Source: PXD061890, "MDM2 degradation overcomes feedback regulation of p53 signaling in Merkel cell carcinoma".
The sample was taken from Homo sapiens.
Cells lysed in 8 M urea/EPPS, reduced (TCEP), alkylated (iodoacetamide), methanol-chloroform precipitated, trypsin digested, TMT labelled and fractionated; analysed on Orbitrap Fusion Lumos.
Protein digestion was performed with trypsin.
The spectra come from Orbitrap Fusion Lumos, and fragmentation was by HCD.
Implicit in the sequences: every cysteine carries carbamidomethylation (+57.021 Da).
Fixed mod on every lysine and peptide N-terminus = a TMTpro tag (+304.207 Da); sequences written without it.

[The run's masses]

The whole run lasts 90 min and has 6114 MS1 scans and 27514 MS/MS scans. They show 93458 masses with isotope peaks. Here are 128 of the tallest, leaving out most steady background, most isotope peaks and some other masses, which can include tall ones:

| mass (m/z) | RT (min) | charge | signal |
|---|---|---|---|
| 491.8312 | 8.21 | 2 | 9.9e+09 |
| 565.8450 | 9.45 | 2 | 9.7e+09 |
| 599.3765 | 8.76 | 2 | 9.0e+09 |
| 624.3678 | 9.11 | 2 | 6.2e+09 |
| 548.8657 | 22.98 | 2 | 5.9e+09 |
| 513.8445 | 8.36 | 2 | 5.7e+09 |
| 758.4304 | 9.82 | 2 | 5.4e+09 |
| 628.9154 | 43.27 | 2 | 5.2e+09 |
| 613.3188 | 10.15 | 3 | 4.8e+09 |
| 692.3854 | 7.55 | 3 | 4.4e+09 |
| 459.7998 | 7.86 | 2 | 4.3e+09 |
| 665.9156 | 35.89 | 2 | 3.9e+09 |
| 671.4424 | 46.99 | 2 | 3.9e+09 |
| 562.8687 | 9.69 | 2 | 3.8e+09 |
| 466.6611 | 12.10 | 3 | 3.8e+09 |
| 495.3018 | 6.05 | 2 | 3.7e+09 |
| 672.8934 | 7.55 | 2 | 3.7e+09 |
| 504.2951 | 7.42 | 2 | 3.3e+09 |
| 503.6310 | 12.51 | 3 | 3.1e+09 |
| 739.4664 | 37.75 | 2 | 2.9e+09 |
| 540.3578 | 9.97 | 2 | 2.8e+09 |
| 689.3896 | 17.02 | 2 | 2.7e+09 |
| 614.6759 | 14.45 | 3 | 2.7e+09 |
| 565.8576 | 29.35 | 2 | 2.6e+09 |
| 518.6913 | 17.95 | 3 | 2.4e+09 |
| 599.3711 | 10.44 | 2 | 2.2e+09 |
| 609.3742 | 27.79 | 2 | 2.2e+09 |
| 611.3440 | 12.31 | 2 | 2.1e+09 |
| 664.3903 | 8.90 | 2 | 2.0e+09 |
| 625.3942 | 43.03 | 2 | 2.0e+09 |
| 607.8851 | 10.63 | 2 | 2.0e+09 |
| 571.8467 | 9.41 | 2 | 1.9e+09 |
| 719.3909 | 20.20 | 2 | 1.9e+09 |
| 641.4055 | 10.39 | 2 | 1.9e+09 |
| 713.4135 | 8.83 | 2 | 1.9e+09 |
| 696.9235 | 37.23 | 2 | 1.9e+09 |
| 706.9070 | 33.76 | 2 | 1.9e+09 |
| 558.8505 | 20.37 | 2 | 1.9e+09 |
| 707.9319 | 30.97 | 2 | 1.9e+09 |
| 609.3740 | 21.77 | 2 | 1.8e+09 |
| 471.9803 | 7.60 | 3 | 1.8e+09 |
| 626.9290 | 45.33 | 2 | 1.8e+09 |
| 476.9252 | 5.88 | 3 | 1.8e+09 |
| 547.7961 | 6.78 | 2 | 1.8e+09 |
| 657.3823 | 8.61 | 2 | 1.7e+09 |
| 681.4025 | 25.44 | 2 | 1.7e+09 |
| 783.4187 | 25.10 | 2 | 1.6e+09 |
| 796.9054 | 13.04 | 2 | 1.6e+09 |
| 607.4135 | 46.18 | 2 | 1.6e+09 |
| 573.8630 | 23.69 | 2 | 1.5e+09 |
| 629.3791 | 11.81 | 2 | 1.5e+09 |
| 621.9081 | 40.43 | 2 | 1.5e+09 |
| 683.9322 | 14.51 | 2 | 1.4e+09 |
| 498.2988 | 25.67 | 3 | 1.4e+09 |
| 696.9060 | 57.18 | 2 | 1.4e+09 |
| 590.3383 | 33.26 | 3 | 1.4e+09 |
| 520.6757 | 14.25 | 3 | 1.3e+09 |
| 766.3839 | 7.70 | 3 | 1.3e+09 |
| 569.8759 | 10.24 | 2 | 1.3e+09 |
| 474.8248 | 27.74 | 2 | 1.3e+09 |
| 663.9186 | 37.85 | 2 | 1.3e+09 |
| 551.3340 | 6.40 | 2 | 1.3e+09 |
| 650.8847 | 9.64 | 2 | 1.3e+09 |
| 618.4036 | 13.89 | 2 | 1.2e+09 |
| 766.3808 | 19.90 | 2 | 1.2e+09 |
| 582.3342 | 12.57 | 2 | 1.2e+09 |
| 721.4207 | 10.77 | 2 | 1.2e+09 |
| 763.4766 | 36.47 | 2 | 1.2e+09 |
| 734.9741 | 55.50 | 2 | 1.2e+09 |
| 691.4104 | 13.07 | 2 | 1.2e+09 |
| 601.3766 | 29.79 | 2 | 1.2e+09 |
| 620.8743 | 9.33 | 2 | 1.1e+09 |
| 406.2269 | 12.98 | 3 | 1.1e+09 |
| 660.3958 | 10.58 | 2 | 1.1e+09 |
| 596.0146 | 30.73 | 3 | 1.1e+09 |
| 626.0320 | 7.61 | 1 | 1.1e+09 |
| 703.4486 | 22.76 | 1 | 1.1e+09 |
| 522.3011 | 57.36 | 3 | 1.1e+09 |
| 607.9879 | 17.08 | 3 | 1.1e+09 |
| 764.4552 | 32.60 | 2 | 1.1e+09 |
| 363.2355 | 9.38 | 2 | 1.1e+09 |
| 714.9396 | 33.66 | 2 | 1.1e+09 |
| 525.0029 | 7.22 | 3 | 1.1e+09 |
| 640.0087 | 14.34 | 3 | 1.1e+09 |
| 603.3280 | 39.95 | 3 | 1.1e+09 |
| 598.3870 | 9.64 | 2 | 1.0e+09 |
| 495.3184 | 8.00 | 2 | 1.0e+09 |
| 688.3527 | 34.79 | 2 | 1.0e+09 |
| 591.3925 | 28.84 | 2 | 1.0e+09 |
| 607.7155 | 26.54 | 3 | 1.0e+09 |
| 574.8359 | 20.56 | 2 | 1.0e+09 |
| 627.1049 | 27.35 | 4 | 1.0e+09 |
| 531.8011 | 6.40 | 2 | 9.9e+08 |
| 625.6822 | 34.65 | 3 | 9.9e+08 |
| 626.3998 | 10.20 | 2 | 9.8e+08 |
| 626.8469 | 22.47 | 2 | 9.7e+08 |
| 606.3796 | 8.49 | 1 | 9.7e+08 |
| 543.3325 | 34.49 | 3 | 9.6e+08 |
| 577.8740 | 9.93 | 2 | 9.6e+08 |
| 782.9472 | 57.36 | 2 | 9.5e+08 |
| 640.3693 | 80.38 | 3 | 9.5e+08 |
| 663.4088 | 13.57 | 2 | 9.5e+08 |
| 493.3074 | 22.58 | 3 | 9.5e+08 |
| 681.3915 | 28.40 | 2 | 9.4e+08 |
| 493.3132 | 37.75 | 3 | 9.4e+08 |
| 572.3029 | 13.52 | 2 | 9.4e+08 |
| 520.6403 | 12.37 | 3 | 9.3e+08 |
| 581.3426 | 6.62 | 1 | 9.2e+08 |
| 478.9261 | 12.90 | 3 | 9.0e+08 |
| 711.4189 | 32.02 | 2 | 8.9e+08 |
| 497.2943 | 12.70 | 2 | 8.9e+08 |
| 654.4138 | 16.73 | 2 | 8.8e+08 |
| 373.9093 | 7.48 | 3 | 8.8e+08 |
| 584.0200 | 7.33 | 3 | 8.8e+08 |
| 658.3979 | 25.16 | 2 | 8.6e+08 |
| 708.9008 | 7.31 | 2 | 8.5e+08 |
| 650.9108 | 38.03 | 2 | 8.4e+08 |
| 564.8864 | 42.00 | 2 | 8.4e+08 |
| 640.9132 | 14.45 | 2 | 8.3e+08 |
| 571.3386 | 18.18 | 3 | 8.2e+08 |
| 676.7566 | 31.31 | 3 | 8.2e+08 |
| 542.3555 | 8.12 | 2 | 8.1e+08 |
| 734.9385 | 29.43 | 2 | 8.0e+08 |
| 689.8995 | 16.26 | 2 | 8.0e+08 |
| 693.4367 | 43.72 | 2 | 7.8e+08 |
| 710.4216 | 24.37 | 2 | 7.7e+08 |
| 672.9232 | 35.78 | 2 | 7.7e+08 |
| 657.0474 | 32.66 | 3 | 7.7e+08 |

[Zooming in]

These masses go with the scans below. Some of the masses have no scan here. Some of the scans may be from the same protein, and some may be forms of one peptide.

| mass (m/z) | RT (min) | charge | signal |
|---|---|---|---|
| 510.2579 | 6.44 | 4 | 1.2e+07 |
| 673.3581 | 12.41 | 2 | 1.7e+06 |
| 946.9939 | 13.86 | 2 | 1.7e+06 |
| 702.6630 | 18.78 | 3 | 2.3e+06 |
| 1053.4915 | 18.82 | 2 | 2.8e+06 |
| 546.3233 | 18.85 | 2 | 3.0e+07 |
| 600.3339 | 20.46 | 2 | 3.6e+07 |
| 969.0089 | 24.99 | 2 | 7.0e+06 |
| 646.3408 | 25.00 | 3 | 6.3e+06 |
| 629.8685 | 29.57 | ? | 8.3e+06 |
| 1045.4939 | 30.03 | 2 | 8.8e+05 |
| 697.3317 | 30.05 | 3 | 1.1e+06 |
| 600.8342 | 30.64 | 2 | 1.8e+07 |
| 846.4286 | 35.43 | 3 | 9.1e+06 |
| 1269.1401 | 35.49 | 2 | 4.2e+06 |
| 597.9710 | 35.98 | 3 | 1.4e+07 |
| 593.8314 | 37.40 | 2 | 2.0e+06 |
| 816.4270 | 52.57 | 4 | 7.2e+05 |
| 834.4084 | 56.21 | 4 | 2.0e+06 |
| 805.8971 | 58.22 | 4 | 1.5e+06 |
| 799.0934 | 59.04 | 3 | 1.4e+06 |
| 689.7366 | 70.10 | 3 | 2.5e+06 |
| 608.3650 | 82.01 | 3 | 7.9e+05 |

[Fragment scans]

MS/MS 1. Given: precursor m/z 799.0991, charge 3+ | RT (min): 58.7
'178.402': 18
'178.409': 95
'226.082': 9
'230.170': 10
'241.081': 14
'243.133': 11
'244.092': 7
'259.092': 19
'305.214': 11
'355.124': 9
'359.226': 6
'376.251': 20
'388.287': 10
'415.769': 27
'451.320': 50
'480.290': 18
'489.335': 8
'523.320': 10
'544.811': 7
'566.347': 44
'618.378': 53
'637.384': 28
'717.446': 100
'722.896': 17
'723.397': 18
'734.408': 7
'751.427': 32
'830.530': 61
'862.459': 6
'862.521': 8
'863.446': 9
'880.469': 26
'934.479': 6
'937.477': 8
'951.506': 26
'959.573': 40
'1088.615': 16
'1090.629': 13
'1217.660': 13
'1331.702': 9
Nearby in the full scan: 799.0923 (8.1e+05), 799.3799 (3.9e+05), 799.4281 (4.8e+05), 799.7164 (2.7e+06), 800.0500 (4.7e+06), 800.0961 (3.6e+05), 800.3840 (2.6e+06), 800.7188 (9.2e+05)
ID: ALEVLEEENLAENADK
Estimated confidence: confident
Runners-up: -
Identified fragments:
'178.402': 18 [unassigned]
'178.409': 95 [unassigned]
'226.082': 9 [internal EN-H2O]
'230.170': 10 [unassigned]
'241.081': 14 [internal EE-H2O]
'243.133': 11 [internal LE]
'244.092': 7 [internal EN]
'259.092': 19 [internal EE]
'305.214': 11 [whole tag]
'355.124': 9 [unassigned]
'359.226': 6 [unassigned]
'376.251': 20 [b1]
'388.287': 10 [unassigned]
'415.769': 27 [unassigned]
'451.320': 50 [y1]
'480.290': 18 [unassigned]
'489.335': 8 [b2]
'523.320': 10 [unassigned]
'544.811': 7 [unassigned]
'566.347': 44 [y2]
'618.378': 53 [b3]
'637.384': 28 [y3]
'717.446': 100 [b4]
'722.896': 17 [unassigned]
'723.397': 18 [unassigned]
'734.408': 7 [unassigned]
'751.427': 32 [y4]
'830.530': 61 [b5]
'862.459': 6 [y5-H2O]
'862.521': 8 [unassigned]
'863.446': 9 [y5-NH3]
'880.469': 26 [y5]
'934.479': 6 [y6-NH3]
'937.477': 8 [unassigned]
'951.506': 26 [y6]
'959.573': 40 [b6]
'1088.615': 16 [b7]
'1090.629': 13 [unassigned]
'1217.660': 13 [b8]
'1331.702': 9 [b9]

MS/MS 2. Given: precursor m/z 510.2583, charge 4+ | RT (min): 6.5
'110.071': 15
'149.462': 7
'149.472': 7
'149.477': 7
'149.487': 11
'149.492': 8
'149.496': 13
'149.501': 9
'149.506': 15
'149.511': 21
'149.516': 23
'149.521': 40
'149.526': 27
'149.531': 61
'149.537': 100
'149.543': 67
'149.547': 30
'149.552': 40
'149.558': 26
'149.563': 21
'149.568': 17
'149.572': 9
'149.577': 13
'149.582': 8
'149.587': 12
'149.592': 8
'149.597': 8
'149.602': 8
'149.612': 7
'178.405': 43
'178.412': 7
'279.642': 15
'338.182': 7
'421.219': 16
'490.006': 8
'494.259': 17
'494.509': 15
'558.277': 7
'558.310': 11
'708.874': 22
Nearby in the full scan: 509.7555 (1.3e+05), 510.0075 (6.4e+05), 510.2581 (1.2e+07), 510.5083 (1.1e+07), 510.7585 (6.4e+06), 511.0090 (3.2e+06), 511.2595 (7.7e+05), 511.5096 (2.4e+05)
ID: NVQRPESVSDHM(+15.99)YR
Estimated confidence: tentative
Runners-up: -
Identified fragments:
'110.071': 15 [imm. H]
'149.462': 7 [unassigned]
'149.472': 7 [unassigned]
'149.477': 7 [unassigned]
'149.487': 11 [unassigned]
'149.492': 8 [unassigned]
'149.496': 13 [unassigned]
'149.501': 9 [unassigned]
'149.506': 15 [unassigned]
'149.511': 21 [unassigned]
'149.516': 23 [unassigned]
'149.521': 40 [unassigned]
'149.526': 27 [unassigned]
'149.531': 61 [unassigned]
'149.537': 100 [unassigned]
'149.543': 67 [unassigned]
'149.547': 30 [unassigned]
'149.552': 40 [unassigned]
'149.558': 26 [unassigned]
'149.563': 21 [unassigned]
'149.568': 17 [unassigned]
'149.572': 9 [unassigned]
'149.577': 13 [unassigned]
'149.582': 8 [unassigned]
'149.587': 12 [unassigned]
'149.592': 8 [unassigned]
'149.597': 8 [unassigned]
'149.602': 8 [unassigned]
'149.612': 7 [unassigned]
'178.405': 43 [unassigned]
'178.412': 7 [unassigned]
'279.642': 15 [unassigned]
'338.182': 7 [y2]
'421.219': 16 [y3-CH4SO]
'490.006': 8 [unassigned]
'494.259': 17 [parent-CH4SO++++]
'494.509': 15 [parent-CH4SO++++ isotope]
'558.277': 7 [y4-CH4SO]
'558.310': 11 [b7++]
'708.874': 22 [b10++]

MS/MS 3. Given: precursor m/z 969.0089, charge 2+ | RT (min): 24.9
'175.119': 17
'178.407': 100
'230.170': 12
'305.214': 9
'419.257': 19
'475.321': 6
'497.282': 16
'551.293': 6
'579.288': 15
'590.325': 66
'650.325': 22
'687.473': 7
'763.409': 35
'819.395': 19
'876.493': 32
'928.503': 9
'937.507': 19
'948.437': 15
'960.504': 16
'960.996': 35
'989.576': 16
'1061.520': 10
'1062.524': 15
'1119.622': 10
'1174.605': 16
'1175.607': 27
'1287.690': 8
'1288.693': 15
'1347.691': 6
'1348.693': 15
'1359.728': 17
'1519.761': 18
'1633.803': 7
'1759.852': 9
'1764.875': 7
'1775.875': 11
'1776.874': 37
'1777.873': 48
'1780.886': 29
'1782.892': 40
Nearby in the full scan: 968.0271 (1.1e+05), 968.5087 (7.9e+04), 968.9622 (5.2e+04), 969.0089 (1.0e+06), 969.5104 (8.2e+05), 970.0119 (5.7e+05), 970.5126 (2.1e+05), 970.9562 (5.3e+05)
ID: NCAILIENDQSISR
Estimated confidence: confident
Runners-up: -
Identified fragments:
'175.119': 17 [y1]
'178.407': 100 [unassigned]
'230.170': 12 [unassigned]
'305.214': 9 [whole tag]
'419.257': 19 [b1]
'475.321': 6 [unassigned]
'497.282': 16 [unassigned]
'551.293': 6 [a2]
'579.288': 15 [b2]
'590.325': 66 [y5]
'650.325': 22 [b3]
'687.473': 7 [unassigned]
'763.409': 35 [b4]
'819.395': 19 [y7]
'876.493': 32 [b5]
'928.503': 9 [unassigned]
'937.507': 19 [unassigned]
'948.437': 15 [y8]
'960.504': 16 [unassigned]
'960.996': 35 [unassigned]
'989.576': 16 [b6]
'1061.520': 10 [y9]
'1062.524': 15 [unassigned]
'1119.622': 10 [unassigned]
'1174.605': 16 [y10]
'1175.607': 27 [unassigned]
'1287.690': 8 [y11]
'1288.693': 15 [unassigned]
'1347.691': 6 [b9]
'1348.693': 15 [unassigned]
'1359.728': 17 [unassigned]
'1519.761': 18 [unassigned]
'1633.803': 7 [unassigned]
'1759.852': 9 [unassigned]
'1764.875': 7 [unassigned]
'1775.875': 11 [unassigned]
'1776.874': 37 [unassigned]
'1777.873': 48 [unassigned]
'1780.886': 29 [unassigned]
'1782.892': 40 [unassigned]

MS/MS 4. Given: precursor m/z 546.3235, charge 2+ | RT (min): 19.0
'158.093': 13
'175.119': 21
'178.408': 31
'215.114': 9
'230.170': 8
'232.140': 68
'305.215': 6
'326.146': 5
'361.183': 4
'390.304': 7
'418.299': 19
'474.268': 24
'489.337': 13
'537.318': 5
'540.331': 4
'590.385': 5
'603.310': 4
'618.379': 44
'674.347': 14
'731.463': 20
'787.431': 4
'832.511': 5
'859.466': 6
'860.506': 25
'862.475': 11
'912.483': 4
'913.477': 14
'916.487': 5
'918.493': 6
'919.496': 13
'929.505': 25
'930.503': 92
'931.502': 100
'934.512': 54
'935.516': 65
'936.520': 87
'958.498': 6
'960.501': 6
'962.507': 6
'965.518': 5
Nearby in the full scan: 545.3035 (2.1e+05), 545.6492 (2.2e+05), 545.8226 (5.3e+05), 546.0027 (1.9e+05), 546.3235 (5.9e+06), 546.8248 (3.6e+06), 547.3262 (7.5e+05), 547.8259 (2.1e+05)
ID: LAELEGR
Estimated confidence: tentative
Runners-up: IAELEGR - tentative
The I/L forms fit the peaks equally well.
Identified fragments for the leading candidate:
'158.093': 13 [y1-NH3]
'175.119': 21 [y1]
'178.408': 31 [unassigned]
'215.114': 9 [y2-NH3]
'230.170': 8 [unassigned]
'232.140': 68 [y2]
'305.215': 6 [whole tag]
'326.146': 5 [unassigned]
'361.183': 4 [y3]
'390.304': 7 [a1]
'418.299': 19 [b1]
'474.268': 24 [y4]
'489.337': 13 [b2]
'537.318': 5 [parent-H2O++]
'540.331': 4 [unassigned]
'590.385': 5 [a3]
'603.310': 4 [y5]
'618.379': 44 [b3]
'674.347': 14 [y6]
'731.463': 20 [b4]
'787.431': 4 [unassigned]
'832.511': 5 [a5]
'859.466': 6 [unassigned]
'860.506': 25 [b5]
'862.475': 11 [unassigned]
'912.483': 4 [unassigned]
'913.477': 14 [unassigned]
'916.487': 5 [unassigned]
'918.493': 6 [unassigned]
'919.496': 13 [unassigned]
'929.505': 25 [unassigned]
'930.503': 92 [unassigned]
'931.502': 100 [unassigned]
'934.512': 54 [unassigned]
'935.516': 65 [unassigned]
'936.520': 87 [unassigned]
'958.498': 6 [unassigned]
'960.501': 6 [unassigned]
'962.507': 6 [unassigned]
'965.518': 5 [unassigned]

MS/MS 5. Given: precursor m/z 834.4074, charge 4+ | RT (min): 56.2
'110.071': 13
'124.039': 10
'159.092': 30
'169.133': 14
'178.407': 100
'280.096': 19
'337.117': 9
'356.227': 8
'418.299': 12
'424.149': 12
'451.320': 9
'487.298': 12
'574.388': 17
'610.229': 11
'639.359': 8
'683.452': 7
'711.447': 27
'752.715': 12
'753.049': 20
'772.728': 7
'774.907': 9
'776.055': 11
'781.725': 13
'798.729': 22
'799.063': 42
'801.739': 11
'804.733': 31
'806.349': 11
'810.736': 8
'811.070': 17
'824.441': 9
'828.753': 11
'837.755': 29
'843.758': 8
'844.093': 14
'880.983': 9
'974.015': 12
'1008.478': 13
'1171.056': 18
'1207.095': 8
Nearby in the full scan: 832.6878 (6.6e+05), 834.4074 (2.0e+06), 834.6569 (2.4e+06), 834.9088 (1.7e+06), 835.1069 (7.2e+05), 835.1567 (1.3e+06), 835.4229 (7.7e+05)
ID: LGVHPLSCHGWVLGEHGDSSVPVWSGM(+15.99)N
Estimated confidence: confident
Runners-up: -
Identified fragments:
'110.071': 13 [imm. H]
'124.039': 10 [unassigned]
'159.092': 30 [imm. W]
'169.133': 14 [unassigned]
'178.407': 100 [unassigned]
'280.096': 19 [y2]
'337.117': 9 [y3]
'356.227': 8 [b4++]
'418.299': 12 [b1]
'424.149': 12 [y4]
'451.320': 9 [unassigned]
'487.298': 12 [unassigned]
'574.388': 17 [b3]
'610.229': 11 [y5]
'639.359': 8 [unassigned]
'683.452': 7 [a4]
'711.447': 27 [b4]
'752.715': 12 [b18+++]
'753.049': 20 [b18+++ isotope]
'772.728': 7 [unassigned]
'774.907': 9 [b11++]
'776.055': 11 [unassigned]
'781.725': 13 [b19+++]
'798.729': 22 [unassigned]
'799.063': 42 [unassigned]
'801.739': 11 [unassigned]
'804.733': 31 [unassigned]
'806.349': 11 [y7]
'810.736': 8 [b20+++]
'811.070': 17 [b20+++ isotope]
'824.441': 9 [b12++]
'828.753': 11 [unassigned]
'837.755': 29 [unassigned]
'843.758': 8 [b21+++]
'844.093': 14 [b21+++ isotope]
'880.983': 9 [b13++]
'974.015': 12 [b15++]
'1008.478': 13 [unassigned]
'1171.056': 18 [unassigned]
'1207.095': 8 [unassigned]

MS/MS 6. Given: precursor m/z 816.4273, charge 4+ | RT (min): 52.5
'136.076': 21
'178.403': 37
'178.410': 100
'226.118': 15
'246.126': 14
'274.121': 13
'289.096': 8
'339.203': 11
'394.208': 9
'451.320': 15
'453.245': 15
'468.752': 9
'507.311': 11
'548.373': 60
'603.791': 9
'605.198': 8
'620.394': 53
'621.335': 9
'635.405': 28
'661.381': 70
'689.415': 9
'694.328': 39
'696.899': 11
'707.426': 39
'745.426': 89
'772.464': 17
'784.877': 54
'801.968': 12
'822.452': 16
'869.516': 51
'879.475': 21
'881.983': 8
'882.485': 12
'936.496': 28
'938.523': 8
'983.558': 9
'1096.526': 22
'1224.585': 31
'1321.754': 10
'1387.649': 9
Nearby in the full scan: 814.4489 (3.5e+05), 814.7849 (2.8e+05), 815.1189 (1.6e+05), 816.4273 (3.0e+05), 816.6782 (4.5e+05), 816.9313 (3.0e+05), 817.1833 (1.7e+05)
ID: TTLSN(+0.98)GGCQYLCLPAPQINPHSPK
Estimated confidence: confident
Runners-up: -
Identified fragments:
'136.076': 21 [imm. Y]
'178.403': 37 [unassigned]
'178.410': 100 [unassigned]
'226.118': 15 [internal PQ]
'246.126': 14 [internal LC-CO]
'274.121': 13 [internal LC]
'289.096': 8 [internal CQ]
'339.203': 11 [internal PQI]
'394.208': 9 [internal PAPQ]
'451.320': 15 [y1]
'453.245': 15 [internal PQIN]
'468.752': 9 [unassigned]
'507.311': 11 [b2]
'548.373': 60 [y2]
'603.791': 9 [unassigned]
'605.198': 8 [unassigned]
'620.394': 53 [b3]
'621.335': 9 [internal PAPQIN]
'635.405': 28 [y3]
'661.381': 70 [y9++]
'689.415': 9 [b4-H2O]
'694.328': 39 [unassigned]
'696.899': 11 [y10++]
'707.426': 39 [b4]
'745.426': 89 [y11++]
'772.464': 17 [y4]
'784.877': 54 [unassigned]
'801.968': 12 [y12++]
'822.452': 16 [b5]
'869.516': 51 [y5]
'879.475': 21 [b6]
'881.983': 8 [y13++]
'882.485': 12 [y13++ isotope]
'936.496': 28 [b7]
'938.523': 8 [y14++]
'983.558': 9 [y6]
'1096.526': 22 [b8]
'1224.585': 31 [b9]
'1321.754': 10 [y9]
'1387.649': 9 [b10]

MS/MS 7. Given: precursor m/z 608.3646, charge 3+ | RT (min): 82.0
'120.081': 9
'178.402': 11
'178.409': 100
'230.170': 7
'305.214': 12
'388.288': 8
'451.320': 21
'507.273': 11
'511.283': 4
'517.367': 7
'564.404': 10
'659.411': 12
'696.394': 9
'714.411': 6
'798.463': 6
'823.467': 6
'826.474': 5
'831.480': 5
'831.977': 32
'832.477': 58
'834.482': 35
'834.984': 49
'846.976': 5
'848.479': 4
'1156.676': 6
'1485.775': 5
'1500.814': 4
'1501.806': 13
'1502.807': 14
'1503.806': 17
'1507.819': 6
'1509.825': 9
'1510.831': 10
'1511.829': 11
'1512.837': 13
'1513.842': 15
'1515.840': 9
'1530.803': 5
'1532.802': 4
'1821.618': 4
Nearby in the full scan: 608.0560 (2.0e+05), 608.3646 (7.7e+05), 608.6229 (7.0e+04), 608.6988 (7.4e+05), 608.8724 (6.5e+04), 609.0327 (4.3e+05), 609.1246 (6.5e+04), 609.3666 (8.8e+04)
ID: no peptide assigned

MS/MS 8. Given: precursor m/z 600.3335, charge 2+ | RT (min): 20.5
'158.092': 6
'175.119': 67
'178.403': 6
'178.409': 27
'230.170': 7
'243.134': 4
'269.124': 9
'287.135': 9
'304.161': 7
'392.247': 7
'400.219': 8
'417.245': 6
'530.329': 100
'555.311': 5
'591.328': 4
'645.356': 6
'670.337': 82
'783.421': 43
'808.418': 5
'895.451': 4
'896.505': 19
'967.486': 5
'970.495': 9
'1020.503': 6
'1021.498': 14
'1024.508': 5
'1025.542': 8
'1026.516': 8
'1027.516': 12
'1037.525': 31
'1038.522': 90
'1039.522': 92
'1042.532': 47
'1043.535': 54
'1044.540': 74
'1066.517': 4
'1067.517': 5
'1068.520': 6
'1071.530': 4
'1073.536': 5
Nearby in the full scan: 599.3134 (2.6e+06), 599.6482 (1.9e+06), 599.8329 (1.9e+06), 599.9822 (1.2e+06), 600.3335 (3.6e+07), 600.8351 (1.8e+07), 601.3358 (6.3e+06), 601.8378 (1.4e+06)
ID: SYDILER
Estimated confidence: confident
Runners-up: -
Identified fragments:
'158.092': 6 [y1-NH3]
'175.119': 67 [y1]
'178.403': 6 [unassigned]
'178.409': 27 [unassigned]
'230.170': 7 [unassigned]
'243.134': 4 [internal LE]
'269.124': 9 [unassigned]
'287.135': 9 [y2-NH3]
'304.161': 7 [y2]
'392.247': 7 [b1]
'400.219': 8 [y3-NH3]
'417.245': 6 [y3]
'530.329': 100 [y4]
'555.311': 5 [b2]
'591.328': 4 [parent-H2O++]
'645.356': 6 [y5]
'670.337': 82 [b3]
'783.421': 43 [b4]
'808.418': 5 [y6]
'895.451': 4 [unassigned]
'896.505': 19 [b5]
'967.486': 5 [unassigned]
'970.495': 9 [unassigned]
'1020.503': 6 [unassigned]
'1021.498': 14 [unassigned]
'1024.508': 5 [unassigned]
'1025.542': 8 [b6]
'1026.516': 8 [unassigned]
'1027.516': 12 [unassigned]
'1037.525': 31 [unassigned]
'1038.522': 90 [unassigned]
'1039.522': 92 [unassigned]
'1042.532': 47 [unassigned]
'1043.535': 54 [unassigned]
'1044.540': 74 [unassigned]
'1066.517': 4 [unassigned]
'1067.517': 5 [unassigned]
'1068.520': 6 [unassigned]
'1071.530': 4 [unassigned]
'1073.536': 5 [unassigned]

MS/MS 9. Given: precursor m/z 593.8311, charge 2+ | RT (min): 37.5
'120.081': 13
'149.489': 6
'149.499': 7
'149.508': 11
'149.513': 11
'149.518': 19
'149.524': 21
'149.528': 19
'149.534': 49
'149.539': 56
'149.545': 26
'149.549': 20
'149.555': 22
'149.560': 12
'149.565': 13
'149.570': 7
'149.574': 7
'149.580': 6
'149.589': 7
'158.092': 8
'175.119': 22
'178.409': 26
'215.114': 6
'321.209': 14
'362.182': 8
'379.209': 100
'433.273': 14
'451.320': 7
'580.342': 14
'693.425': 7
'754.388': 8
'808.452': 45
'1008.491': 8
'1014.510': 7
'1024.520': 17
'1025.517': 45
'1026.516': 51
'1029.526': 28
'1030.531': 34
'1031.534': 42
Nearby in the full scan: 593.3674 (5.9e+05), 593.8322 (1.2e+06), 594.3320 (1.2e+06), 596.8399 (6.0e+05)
ID: QFLDFGR
Estimated confidence: confident
Runners-up: -
Identified fragments:
'120.081': 13 [imm. F]
'149.489': 6 [unassigned]
'149.499': 7 [unassigned]
'149.508': 11 [unassigned]
'149.513': 11 [unassigned]
'149.518': 19 [unassigned]
'149.524': 21 [unassigned]
'149.528': 19 [unassigned]
'149.534': 49 [unassigned]
'149.539': 56 [unassigned]
'149.545': 26 [unassigned]
'149.549': 20 [unassigned]
'149.555': 22 [unassigned]
'149.560': 12 [unassigned]
'149.565': 13 [unassigned]
'149.570': 7 [unassigned]
'149.574': 7 [unassigned]
'149.580': 6 [unassigned]
'149.589': 7 [unassigned]
'158.092': 8 [y1-NH3]
'175.119': 22 [y1]
'178.409': 26 [unassigned]
'215.114': 6 [y2-NH3]
'321.209': 14 [unassigned]
'362.182': 8 [y3-NH3]
'379.209': 100 [y3]
'433.273': 14 [b1]
'451.320': 7 [unassigned]
'580.342': 14 [b2]
'693.425': 7 [b3]
'754.388': 8 [y6]
'808.452': 45 [b4]
'1008.491': 8 [unassigned]
'1014.510': 7 [unassigned]
'1024.520': 17 [unassigned]
'1025.517': 45 [unassigned]
'1026.516': 51 [unassigned]
'1029.526': 28 [unassigned]
'1030.531': 34 [unassigned]
'1031.534': 42 [unassigned]

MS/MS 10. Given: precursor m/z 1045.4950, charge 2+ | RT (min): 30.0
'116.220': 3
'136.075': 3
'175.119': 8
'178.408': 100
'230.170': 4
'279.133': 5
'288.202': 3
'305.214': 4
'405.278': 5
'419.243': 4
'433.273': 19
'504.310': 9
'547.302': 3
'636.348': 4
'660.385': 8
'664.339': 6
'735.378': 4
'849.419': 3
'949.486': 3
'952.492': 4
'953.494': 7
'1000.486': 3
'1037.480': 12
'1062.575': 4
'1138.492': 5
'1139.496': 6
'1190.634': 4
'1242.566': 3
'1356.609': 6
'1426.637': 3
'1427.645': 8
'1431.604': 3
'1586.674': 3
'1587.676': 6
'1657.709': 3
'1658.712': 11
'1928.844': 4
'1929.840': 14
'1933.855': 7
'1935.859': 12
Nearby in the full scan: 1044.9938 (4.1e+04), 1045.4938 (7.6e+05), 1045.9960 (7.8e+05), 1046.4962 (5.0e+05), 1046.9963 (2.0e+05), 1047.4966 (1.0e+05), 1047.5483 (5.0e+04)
ID: QACANCEYELQMLR
Estimated confidence: confident
Runners-up: -
Identified fragments:
'116.220': 3 [unassigned]
'136.075': 3 [imm. Y]
'175.119': 8 [y1]
'178.408': 100 [unassigned]
'230.170': 4 [unassigned]
'279.133': 5 [unassigned]
'288.202': 3 [y2]
'305.214': 4 [whole tag]
'405.278': 5 [a1]
'419.243': 4 [y3]
'433.273': 19 [b1]
'504.310': 9 [b2]
'547.302': 3 [y4]
'636.348': 4 [a3]
'660.385': 8 [y5]
'664.339': 6 [b3]
'735.378': 4 [b4]
'849.419': 3 [b5]
'949.486': 3 [unassigned]
'952.492': 4 [y7]
'953.494': 7 [unassigned]
'1000.486': 3 [unassigned]
'1037.480': 12 [unassigned]
'1062.575': 4 [unassigned]
'1138.492': 5 [b7]
'1139.496': 6 [b7 isotope]
'1190.634': 4 [unassigned]
'1242.566': 3 [unassigned]
'1356.609': 6 [unassigned]
'1426.637': 3 [y11]
'1427.645': 8 [unassigned]
'1431.604': 3 [unassigned]
'1586.674': 3 [y12]
'1587.676': 6 [unassigned]
'1657.709': 3 [y13]
'1658.712': 11 [unassigned]
'1928.844': 4 [unassigned]
'1929.840': 14 [unassigned]
'1933.855': 7 [unassigned]
'1935.859': 12 [unassigned]

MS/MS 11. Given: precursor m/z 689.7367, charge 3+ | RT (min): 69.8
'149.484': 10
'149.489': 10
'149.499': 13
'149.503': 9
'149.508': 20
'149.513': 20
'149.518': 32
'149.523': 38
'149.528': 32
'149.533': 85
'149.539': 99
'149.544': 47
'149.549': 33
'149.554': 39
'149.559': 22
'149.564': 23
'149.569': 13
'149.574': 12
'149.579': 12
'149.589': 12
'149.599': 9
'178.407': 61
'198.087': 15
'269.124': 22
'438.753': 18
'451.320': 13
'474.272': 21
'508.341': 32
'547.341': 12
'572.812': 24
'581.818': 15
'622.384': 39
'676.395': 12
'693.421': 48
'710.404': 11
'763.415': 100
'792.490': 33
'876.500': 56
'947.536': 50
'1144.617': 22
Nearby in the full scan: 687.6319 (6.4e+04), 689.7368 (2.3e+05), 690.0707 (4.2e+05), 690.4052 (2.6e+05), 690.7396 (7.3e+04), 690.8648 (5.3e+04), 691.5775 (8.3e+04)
ID: ELSEIAQSIVANGK
Estimated confidence: confident
Runners-up: -
Identified fragments:
'149.484': 10 [unassigned]
'149.489': 10 [unassigned]
'149.499': 13 [unassigned]
'149.503': 9 [unassigned]
'149.508': 20 [unassigned]
'149.513': 20 [unassigned]
'149.518': 32 [unassigned]
'149.523': 38 [unassigned]
'149.528': 32 [unassigned]
'149.533': 85 [unassigned]
'149.539': 99 [unassigned]
'149.544': 47 [unassigned]
'149.549': 33 [unassigned]
'149.554': 39 [unassigned]
'149.559': 22 [unassigned]
'149.564': 23 [unassigned]
'149.569': 13 [unassigned]
'149.574': 12 [unassigned]
'149.579': 12 [unassigned]
'149.589': 12 [unassigned]
'149.599': 9 [unassigned]
'178.407': 61 [unassigned]
'198.087': 15 [unassigned]
'269.124': 22 [unassigned]
'438.753': 18 [unassigned]
'451.320': 13 [y1]
'474.272': 21 [unassigned]
'508.341': 32 [y2]
'547.341': 12 [b2]
'572.812': 24 [unassigned]
'581.818': 15 [unassigned]
'622.384': 39 [y3]
'676.395': 12 [y4-NH3]
'693.421': 48 [y4]
'710.404': 11 [unassigned]
'763.415': 100 [b4]
'792.490': 33 [y5]
'876.500': 56 [b5]
'947.536': 50 [b6]
'1144.617': 22 [b8-H2O]

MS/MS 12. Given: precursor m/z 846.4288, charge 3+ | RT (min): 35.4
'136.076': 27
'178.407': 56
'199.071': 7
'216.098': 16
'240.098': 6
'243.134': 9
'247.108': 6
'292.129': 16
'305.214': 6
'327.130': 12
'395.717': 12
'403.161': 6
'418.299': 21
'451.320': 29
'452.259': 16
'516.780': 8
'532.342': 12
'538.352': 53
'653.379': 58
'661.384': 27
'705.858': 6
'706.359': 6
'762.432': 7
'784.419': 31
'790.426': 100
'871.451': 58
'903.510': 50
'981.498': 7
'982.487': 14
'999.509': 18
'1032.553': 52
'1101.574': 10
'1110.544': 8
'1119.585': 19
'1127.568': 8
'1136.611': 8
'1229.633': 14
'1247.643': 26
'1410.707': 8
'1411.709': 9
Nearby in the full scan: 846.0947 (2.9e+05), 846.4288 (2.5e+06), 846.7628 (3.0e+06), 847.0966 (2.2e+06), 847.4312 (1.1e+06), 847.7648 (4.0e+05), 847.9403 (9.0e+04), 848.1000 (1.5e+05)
ID: INEELESQYQQSMDSK
Estimated confidence: confident
Runners-up: -
Identified fragments:
'136.076': 27 [imm. Y]
'178.407': 56 [unassigned]
'199.071': 7 [unassigned]
'216.098': 16 [internal SQ]
'240.098': 6 [unassigned]
'243.134': 9 [internal EL]
'247.108': 6 [unassigned]
'292.129': 16 [internal QY]
'305.214': 6 [whole tag]
'327.130': 12 [unassigned]
'395.717': 12 [unassigned]
'403.161': 6 [unassigned]
'418.299': 21 [b1]
'451.320': 29 [y1]
'452.259': 16 [unassigned]
'516.780': 8 [unassigned]
'532.342': 12 [b2]
'538.352': 53 [y2]
'653.379': 58 [y3]
'661.384': 27 [b3]
'705.858': 6 [unassigned]
'706.359': 6 [unassigned]
'762.432': 7 [a4]
'784.419': 31 [y4]
'790.426': 100 [b4]
'871.451': 58 [y5]
'903.510': 50 [b5]
'981.498': 7 [y6-H2O]
'982.487': 14 [y6-NH3]
'999.509': 18 [y6]
'1032.553': 52 [b6]
'1101.574': 10 [b7-H2O]
'1110.544': 8 [y7-NH3]
'1119.585': 19 [b7]
'1127.568': 8 [y7]
'1136.611': 8 [unassigned]
'1229.633': 14 [b8-H2O]
'1247.643': 26 [b8]
'1410.707': 8 [b9]
'1411.709': 9 [b9 isotope]

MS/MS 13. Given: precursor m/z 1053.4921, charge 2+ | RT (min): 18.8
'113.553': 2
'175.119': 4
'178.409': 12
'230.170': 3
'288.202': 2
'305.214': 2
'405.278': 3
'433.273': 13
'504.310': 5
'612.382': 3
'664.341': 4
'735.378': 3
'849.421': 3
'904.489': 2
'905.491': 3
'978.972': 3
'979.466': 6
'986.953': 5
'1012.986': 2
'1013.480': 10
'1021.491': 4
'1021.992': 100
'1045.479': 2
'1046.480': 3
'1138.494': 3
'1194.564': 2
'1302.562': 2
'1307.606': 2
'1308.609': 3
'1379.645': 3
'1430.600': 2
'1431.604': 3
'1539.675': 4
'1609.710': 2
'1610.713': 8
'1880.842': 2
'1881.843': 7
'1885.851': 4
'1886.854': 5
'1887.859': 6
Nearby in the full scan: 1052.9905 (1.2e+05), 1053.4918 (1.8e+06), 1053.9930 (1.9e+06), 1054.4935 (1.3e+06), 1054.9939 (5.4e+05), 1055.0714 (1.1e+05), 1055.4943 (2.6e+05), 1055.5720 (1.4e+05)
Relative to scan 10, this peptide measures about 15.99 Da heavier. Shared peaks include scan 10's b1, b2, b3, b4, b5, b7, y1 and y2.
ID: QACANCEYELQM(+15.99)LR
Estimated confidence: confident
Runners-up: -
Identified fragments:
'113.553': 2 [unassigned]
'175.119': 4 [y1]
'178.409': 12 [unassigned]
'230.170': 3 [unassigned]
'288.202': 2 [y2]
'305.214': 2 [whole tag]
'405.278': 3 [a1]
'433.273': 13 [b1]
'504.310': 5 [b2]
'612.382': 3 [y5-CH4SO]
'664.341': 4 [b3]
'735.378': 3 [b4]
'849.421': 3 [b5]
'904.489': 2 [y7-CH4SO]
'905.491': 3 [y7-CH4SO isotope]
'978.972': 3 [unassigned]
'979.466': 6 [unassigned]
'986.953': 5 [unassigned]
'1012.986': 2 [unassigned]
'1013.480': 10 [unassigned]
'1021.491': 4 [parent-CH4SO++]
'1021.992': 100 [unassigned]
'1045.479': 2 [unassigned]
'1046.480': 3 [unassigned]
'1138.494': 3 [b7]
'1194.564': 2 [unassigned]
'1302.562': 2 [unassigned]
'1307.606': 2 [y10-CH4SO]
'1308.609': 3 [unassigned]
'1379.645': 3 [unassigned]
'1430.600': 2 [b9]
'1431.604': 3 [b9 isotope]
'1539.675': 4 [unassigned]
'1609.710': 2 [y13-CH4SO]
'1610.713': 8 [unassigned]
'1880.842': 2 [unassigned]
'1881.843': 7 [unassigned]
'1885.851': 4 [unassigned]
'1886.854': 5 [unassigned]
'1887.859': 6 [unassigned]

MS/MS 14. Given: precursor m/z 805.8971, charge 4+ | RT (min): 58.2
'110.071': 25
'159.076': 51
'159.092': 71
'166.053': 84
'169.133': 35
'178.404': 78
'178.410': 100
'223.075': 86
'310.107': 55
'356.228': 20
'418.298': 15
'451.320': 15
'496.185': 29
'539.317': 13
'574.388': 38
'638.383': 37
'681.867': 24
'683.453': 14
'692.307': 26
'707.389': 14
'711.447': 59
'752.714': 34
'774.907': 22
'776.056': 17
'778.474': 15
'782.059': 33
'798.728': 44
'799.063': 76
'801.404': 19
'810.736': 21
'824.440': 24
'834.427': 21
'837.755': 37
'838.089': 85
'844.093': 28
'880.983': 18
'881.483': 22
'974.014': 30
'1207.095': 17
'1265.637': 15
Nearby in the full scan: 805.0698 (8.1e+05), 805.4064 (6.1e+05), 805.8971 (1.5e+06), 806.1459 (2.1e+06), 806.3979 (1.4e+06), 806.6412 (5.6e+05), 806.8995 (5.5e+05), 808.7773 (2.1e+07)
Relative to scan 5, this peptide measures about 114.04 Da lighter. Shared peaks include that scan's b4, b4++, b11++, b12++, b13++, b15++, b18+++ and b20+++. Moved by the same mass: that scan's y2 to 166.05 (y1 here), y3 to 223.08 (y2 here), y4 to 310.11 (y3 here), y5 to 496.19 (y4 here), y7 to 692.31 (y6 here).
ID: LGVHPLSCHGWVLGEHGDSSVPVWSGM(+15.99)
Estimated confidence: confident
Runners-up: -
Identified fragments:
'110.071': 25 [imm. H]
'159.076': 51 [y2-CH4SO]
'159.092': 71 [imm. W]
'166.053': 84 [y1]
'169.133': 35 [unassigned]
'178.404': 78 [unassigned]
'178.410': 100 [unassigned]
'223.075': 86 [y2]
'310.107': 55 [y3]
'356.228': 20 [b4++]
'418.298': 15 [b1]
'451.320': 15 [unassigned]
'496.185': 29 [y4]
'539.317': 13 [unassigned]
'574.388': 38 [b3]
'638.383': 37 [unassigned]
'681.867': 24 [b10++]
'683.453': 14 [a4]
'692.307': 26 [y6]
'707.389': 14 [unassigned]
'711.447': 59 [b4]
'752.714': 34 [b18+++]
'774.907': 22 [b11++]
'776.056': 17 [unassigned]
'778.474': 15 [unassigned]
'782.059': 33 [unassigned]
'798.728': 44 [unassigned]
'799.063': 76 [unassigned]
'801.404': 19 [unassigned]
'810.736': 21 [b20+++]
'824.440': 24 [b12++]
'834.427': 21 [unassigned]
'837.755': 37 [unassigned]
'838.089': 85 [unassigned]
'844.093': 28 [unassigned]
'880.983': 18 [b13++]
'881.483': 22 [b13++ isotope]
'974.014': 30 [b15++]
'1207.095': 17 [unassigned]
'1265.637': 15 [unassigned]

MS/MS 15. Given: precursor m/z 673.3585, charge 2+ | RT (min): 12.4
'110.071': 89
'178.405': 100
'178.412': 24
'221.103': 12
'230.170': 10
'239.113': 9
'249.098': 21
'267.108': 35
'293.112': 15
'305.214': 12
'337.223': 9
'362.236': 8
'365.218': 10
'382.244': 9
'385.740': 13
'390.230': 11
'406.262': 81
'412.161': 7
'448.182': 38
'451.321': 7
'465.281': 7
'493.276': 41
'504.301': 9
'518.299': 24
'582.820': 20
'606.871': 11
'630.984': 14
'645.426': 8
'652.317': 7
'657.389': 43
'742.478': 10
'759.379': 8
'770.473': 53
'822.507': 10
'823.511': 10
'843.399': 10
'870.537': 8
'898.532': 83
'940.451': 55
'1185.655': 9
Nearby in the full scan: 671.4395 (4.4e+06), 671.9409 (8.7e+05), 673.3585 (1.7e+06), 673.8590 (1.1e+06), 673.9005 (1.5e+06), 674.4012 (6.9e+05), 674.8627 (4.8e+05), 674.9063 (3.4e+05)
ID: TPPGLQHEY
Estimated confidence: confident
Runners-up: -
Identified fragments:
'110.071': 89 [imm. H]
'178.405': 100 [unassigned]
'178.412': 24 [unassigned]
'221.103': 12 [unassigned]
'230.170': 10 [unassigned]
'239.113': 9 [internal HE-CO]
'249.098': 21 [internal HE-H2O]
'267.108': 35 [internal HE]
'293.112': 15 [y2-H2O]
'305.214': 12 [whole tag]
'337.223': 9 [unassigned]
'362.236': 8 [unassigned]
'365.218': 10 [internal PPGL]
'382.244': 9 [unassigned]
'385.740': 13 [unassigned]
'390.230': 11 [unassigned]
'406.262': 81 [b1]
'412.161': 7 [unassigned]
'448.182': 38 [y3]
'451.321': 7 [unassigned]
'465.281': 7 [unassigned]
'493.276': 41 [internal PPGLQ]
'504.301': 9 [unassigned]
'518.299': 24 [b7++]
'582.820': 20 [b8++]
'606.871': 11 [unassigned]
'630.984': 14 [unassigned]
'645.426': 8 [unassigned]
'652.317': 7 [unassigned]
'657.389': 43 [b4]
'742.478': 10 [a5]
'759.379': 8 [unassigned]
'770.473': 53 [b5]
'822.507': 10 [unassigned]
'823.511': 10 [unassigned]
'843.399': 10 [y7]
'870.537': 8 [a6]
'898.532': 83 [b6]
'940.451': 55 [y8]
'1185.655': 9 [unassigned]

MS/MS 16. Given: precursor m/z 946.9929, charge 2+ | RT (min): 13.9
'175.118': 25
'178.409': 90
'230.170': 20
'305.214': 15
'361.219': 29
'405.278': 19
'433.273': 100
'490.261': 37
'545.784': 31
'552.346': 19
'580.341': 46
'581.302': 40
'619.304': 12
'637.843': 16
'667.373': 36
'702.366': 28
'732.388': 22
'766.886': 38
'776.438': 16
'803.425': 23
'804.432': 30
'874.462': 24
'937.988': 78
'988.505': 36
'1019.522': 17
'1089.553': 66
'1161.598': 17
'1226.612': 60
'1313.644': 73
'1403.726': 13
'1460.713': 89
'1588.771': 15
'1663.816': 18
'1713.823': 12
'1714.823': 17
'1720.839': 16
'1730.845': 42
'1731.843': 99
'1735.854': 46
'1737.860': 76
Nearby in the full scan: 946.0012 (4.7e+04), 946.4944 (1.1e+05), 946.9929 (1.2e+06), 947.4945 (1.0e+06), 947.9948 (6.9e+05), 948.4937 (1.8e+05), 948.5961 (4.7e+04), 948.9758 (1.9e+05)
ID: QFSHTNAALEEVSR
Estimated confidence: confident
Runners-up: -
Identified fragments:
'175.118': 25 [y1]
'178.409': 90 [unassigned]
'230.170': 20 [unassigned]
'305.214': 15 [whole tag]
'361.219': 29 [y3]
'405.278': 19 [a1]
'433.273': 100 [b1]
'490.261': 37 [y4]
'545.784': 31 [b7++]
'552.346': 19 [a2]
'580.341': 46 [b2]
'581.302': 40 [b8++]
'619.304': 12 [y5]
'637.843': 16 [b9++]
'667.373': 36 [b3]
'702.366': 28 [b10++]
'732.388': 22 [y6]
'766.886': 38 [b11++]
'776.438': 16 [a4]
'803.425': 23 [y7]
'804.432': 30 [b4]
'874.462': 24 [y8]
'937.988': 78 [parent-H2O++]
'988.505': 36 [y9]
'1019.522': 17 [b6]
'1089.553': 66 [y10]
'1161.598': 17 [b8]
'1226.612': 60 [y11]
'1313.644': 73 [y12]
'1403.726': 13 [b10]
'1460.713': 89 [y13]
'1588.771': 15 [unassigned]
'1663.816': 18 [unassigned]
'1713.823': 12 [unassigned]
'1714.823': 17 [unassigned]
'1720.839': 16 [unassigned]
'1730.845': 42 [unassigned]
'1731.843': 99 [unassigned]
'1735.854': 46 [unassigned]
'1737.860': 76 [unassigned]

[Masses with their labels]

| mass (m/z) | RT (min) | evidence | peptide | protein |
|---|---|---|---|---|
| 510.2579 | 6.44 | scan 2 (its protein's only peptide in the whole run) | NVQRPESVSDHM(+15.99)YR (uncertain) | HDDC2, if the peptide is right (rests on one peptide) |
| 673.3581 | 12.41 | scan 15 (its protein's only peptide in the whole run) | TPPGLQHEY | NUP58 (rests on one peptide) |
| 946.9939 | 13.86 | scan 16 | QFSHTNAALEEVSR | RTN3 |
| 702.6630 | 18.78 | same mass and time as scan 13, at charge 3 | QACANCEYELQM(+15.99)LR | DMAP1 |
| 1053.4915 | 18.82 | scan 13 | QACANCEYELQM(+15.99)LR | DMAP1 |
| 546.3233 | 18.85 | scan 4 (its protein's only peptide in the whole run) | LAELEGR (I or L uncertain) | TRIM56 (or a close relative) (rests on one peptide) |
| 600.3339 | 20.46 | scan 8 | SYDILER | RTN3 |
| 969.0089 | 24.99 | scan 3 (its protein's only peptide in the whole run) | NCAILIENDQSISR | NBN (rests on one peptide) |
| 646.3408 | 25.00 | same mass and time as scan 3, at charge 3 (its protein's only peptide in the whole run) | NCAILIENDQSISR | NBN (rests on one peptide) |
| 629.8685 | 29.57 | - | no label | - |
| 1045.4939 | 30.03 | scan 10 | QACANCEYELQMLR | DMAP1 |
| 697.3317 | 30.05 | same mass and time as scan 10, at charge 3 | QACANCEYELQMLR | DMAP1 |
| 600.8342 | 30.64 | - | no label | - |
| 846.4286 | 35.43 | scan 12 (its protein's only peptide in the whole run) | INEELESQYQQSMDSK | SMAP (rests on one peptide) |
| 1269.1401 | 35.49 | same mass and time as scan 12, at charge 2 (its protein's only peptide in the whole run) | INEELESQYQQSMDSK | SMAP (rests on one peptide) |
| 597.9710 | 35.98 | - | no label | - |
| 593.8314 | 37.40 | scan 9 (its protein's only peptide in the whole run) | QFLDFGR | PDK3 (rests on one peptide) |
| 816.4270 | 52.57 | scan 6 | TTLSN(+0.98)GGCQYLCLPAPQINPHSPK | LDLR |
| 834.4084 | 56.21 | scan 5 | LGVHPLSCHGWVLGEHGDSSVPVWSGM(+15.99)N | LDHA |
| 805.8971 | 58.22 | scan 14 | LGVHPLSCHGWVLGEHGDSSVPVWSGM(+15.99) | LDHA |
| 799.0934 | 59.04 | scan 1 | ALEVLEEENLAENADK | OAT |
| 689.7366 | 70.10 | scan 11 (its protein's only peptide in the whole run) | ELSEIAQSIVANGK | ALDOB (rests on one peptide) |
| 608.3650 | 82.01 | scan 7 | no label | - |

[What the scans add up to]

- Scans 5 and 14: 2 peptides of L-lactate dehydrogenase A chain (LDHA, P00338). These scans cover residues 178-205 of its 332 residues.
- Scans 8 and 16: 2 peptides of Reticulon-3 (RTN3, O95197). These scans cover residues 314-327 and 789-795 of its 1032 residues.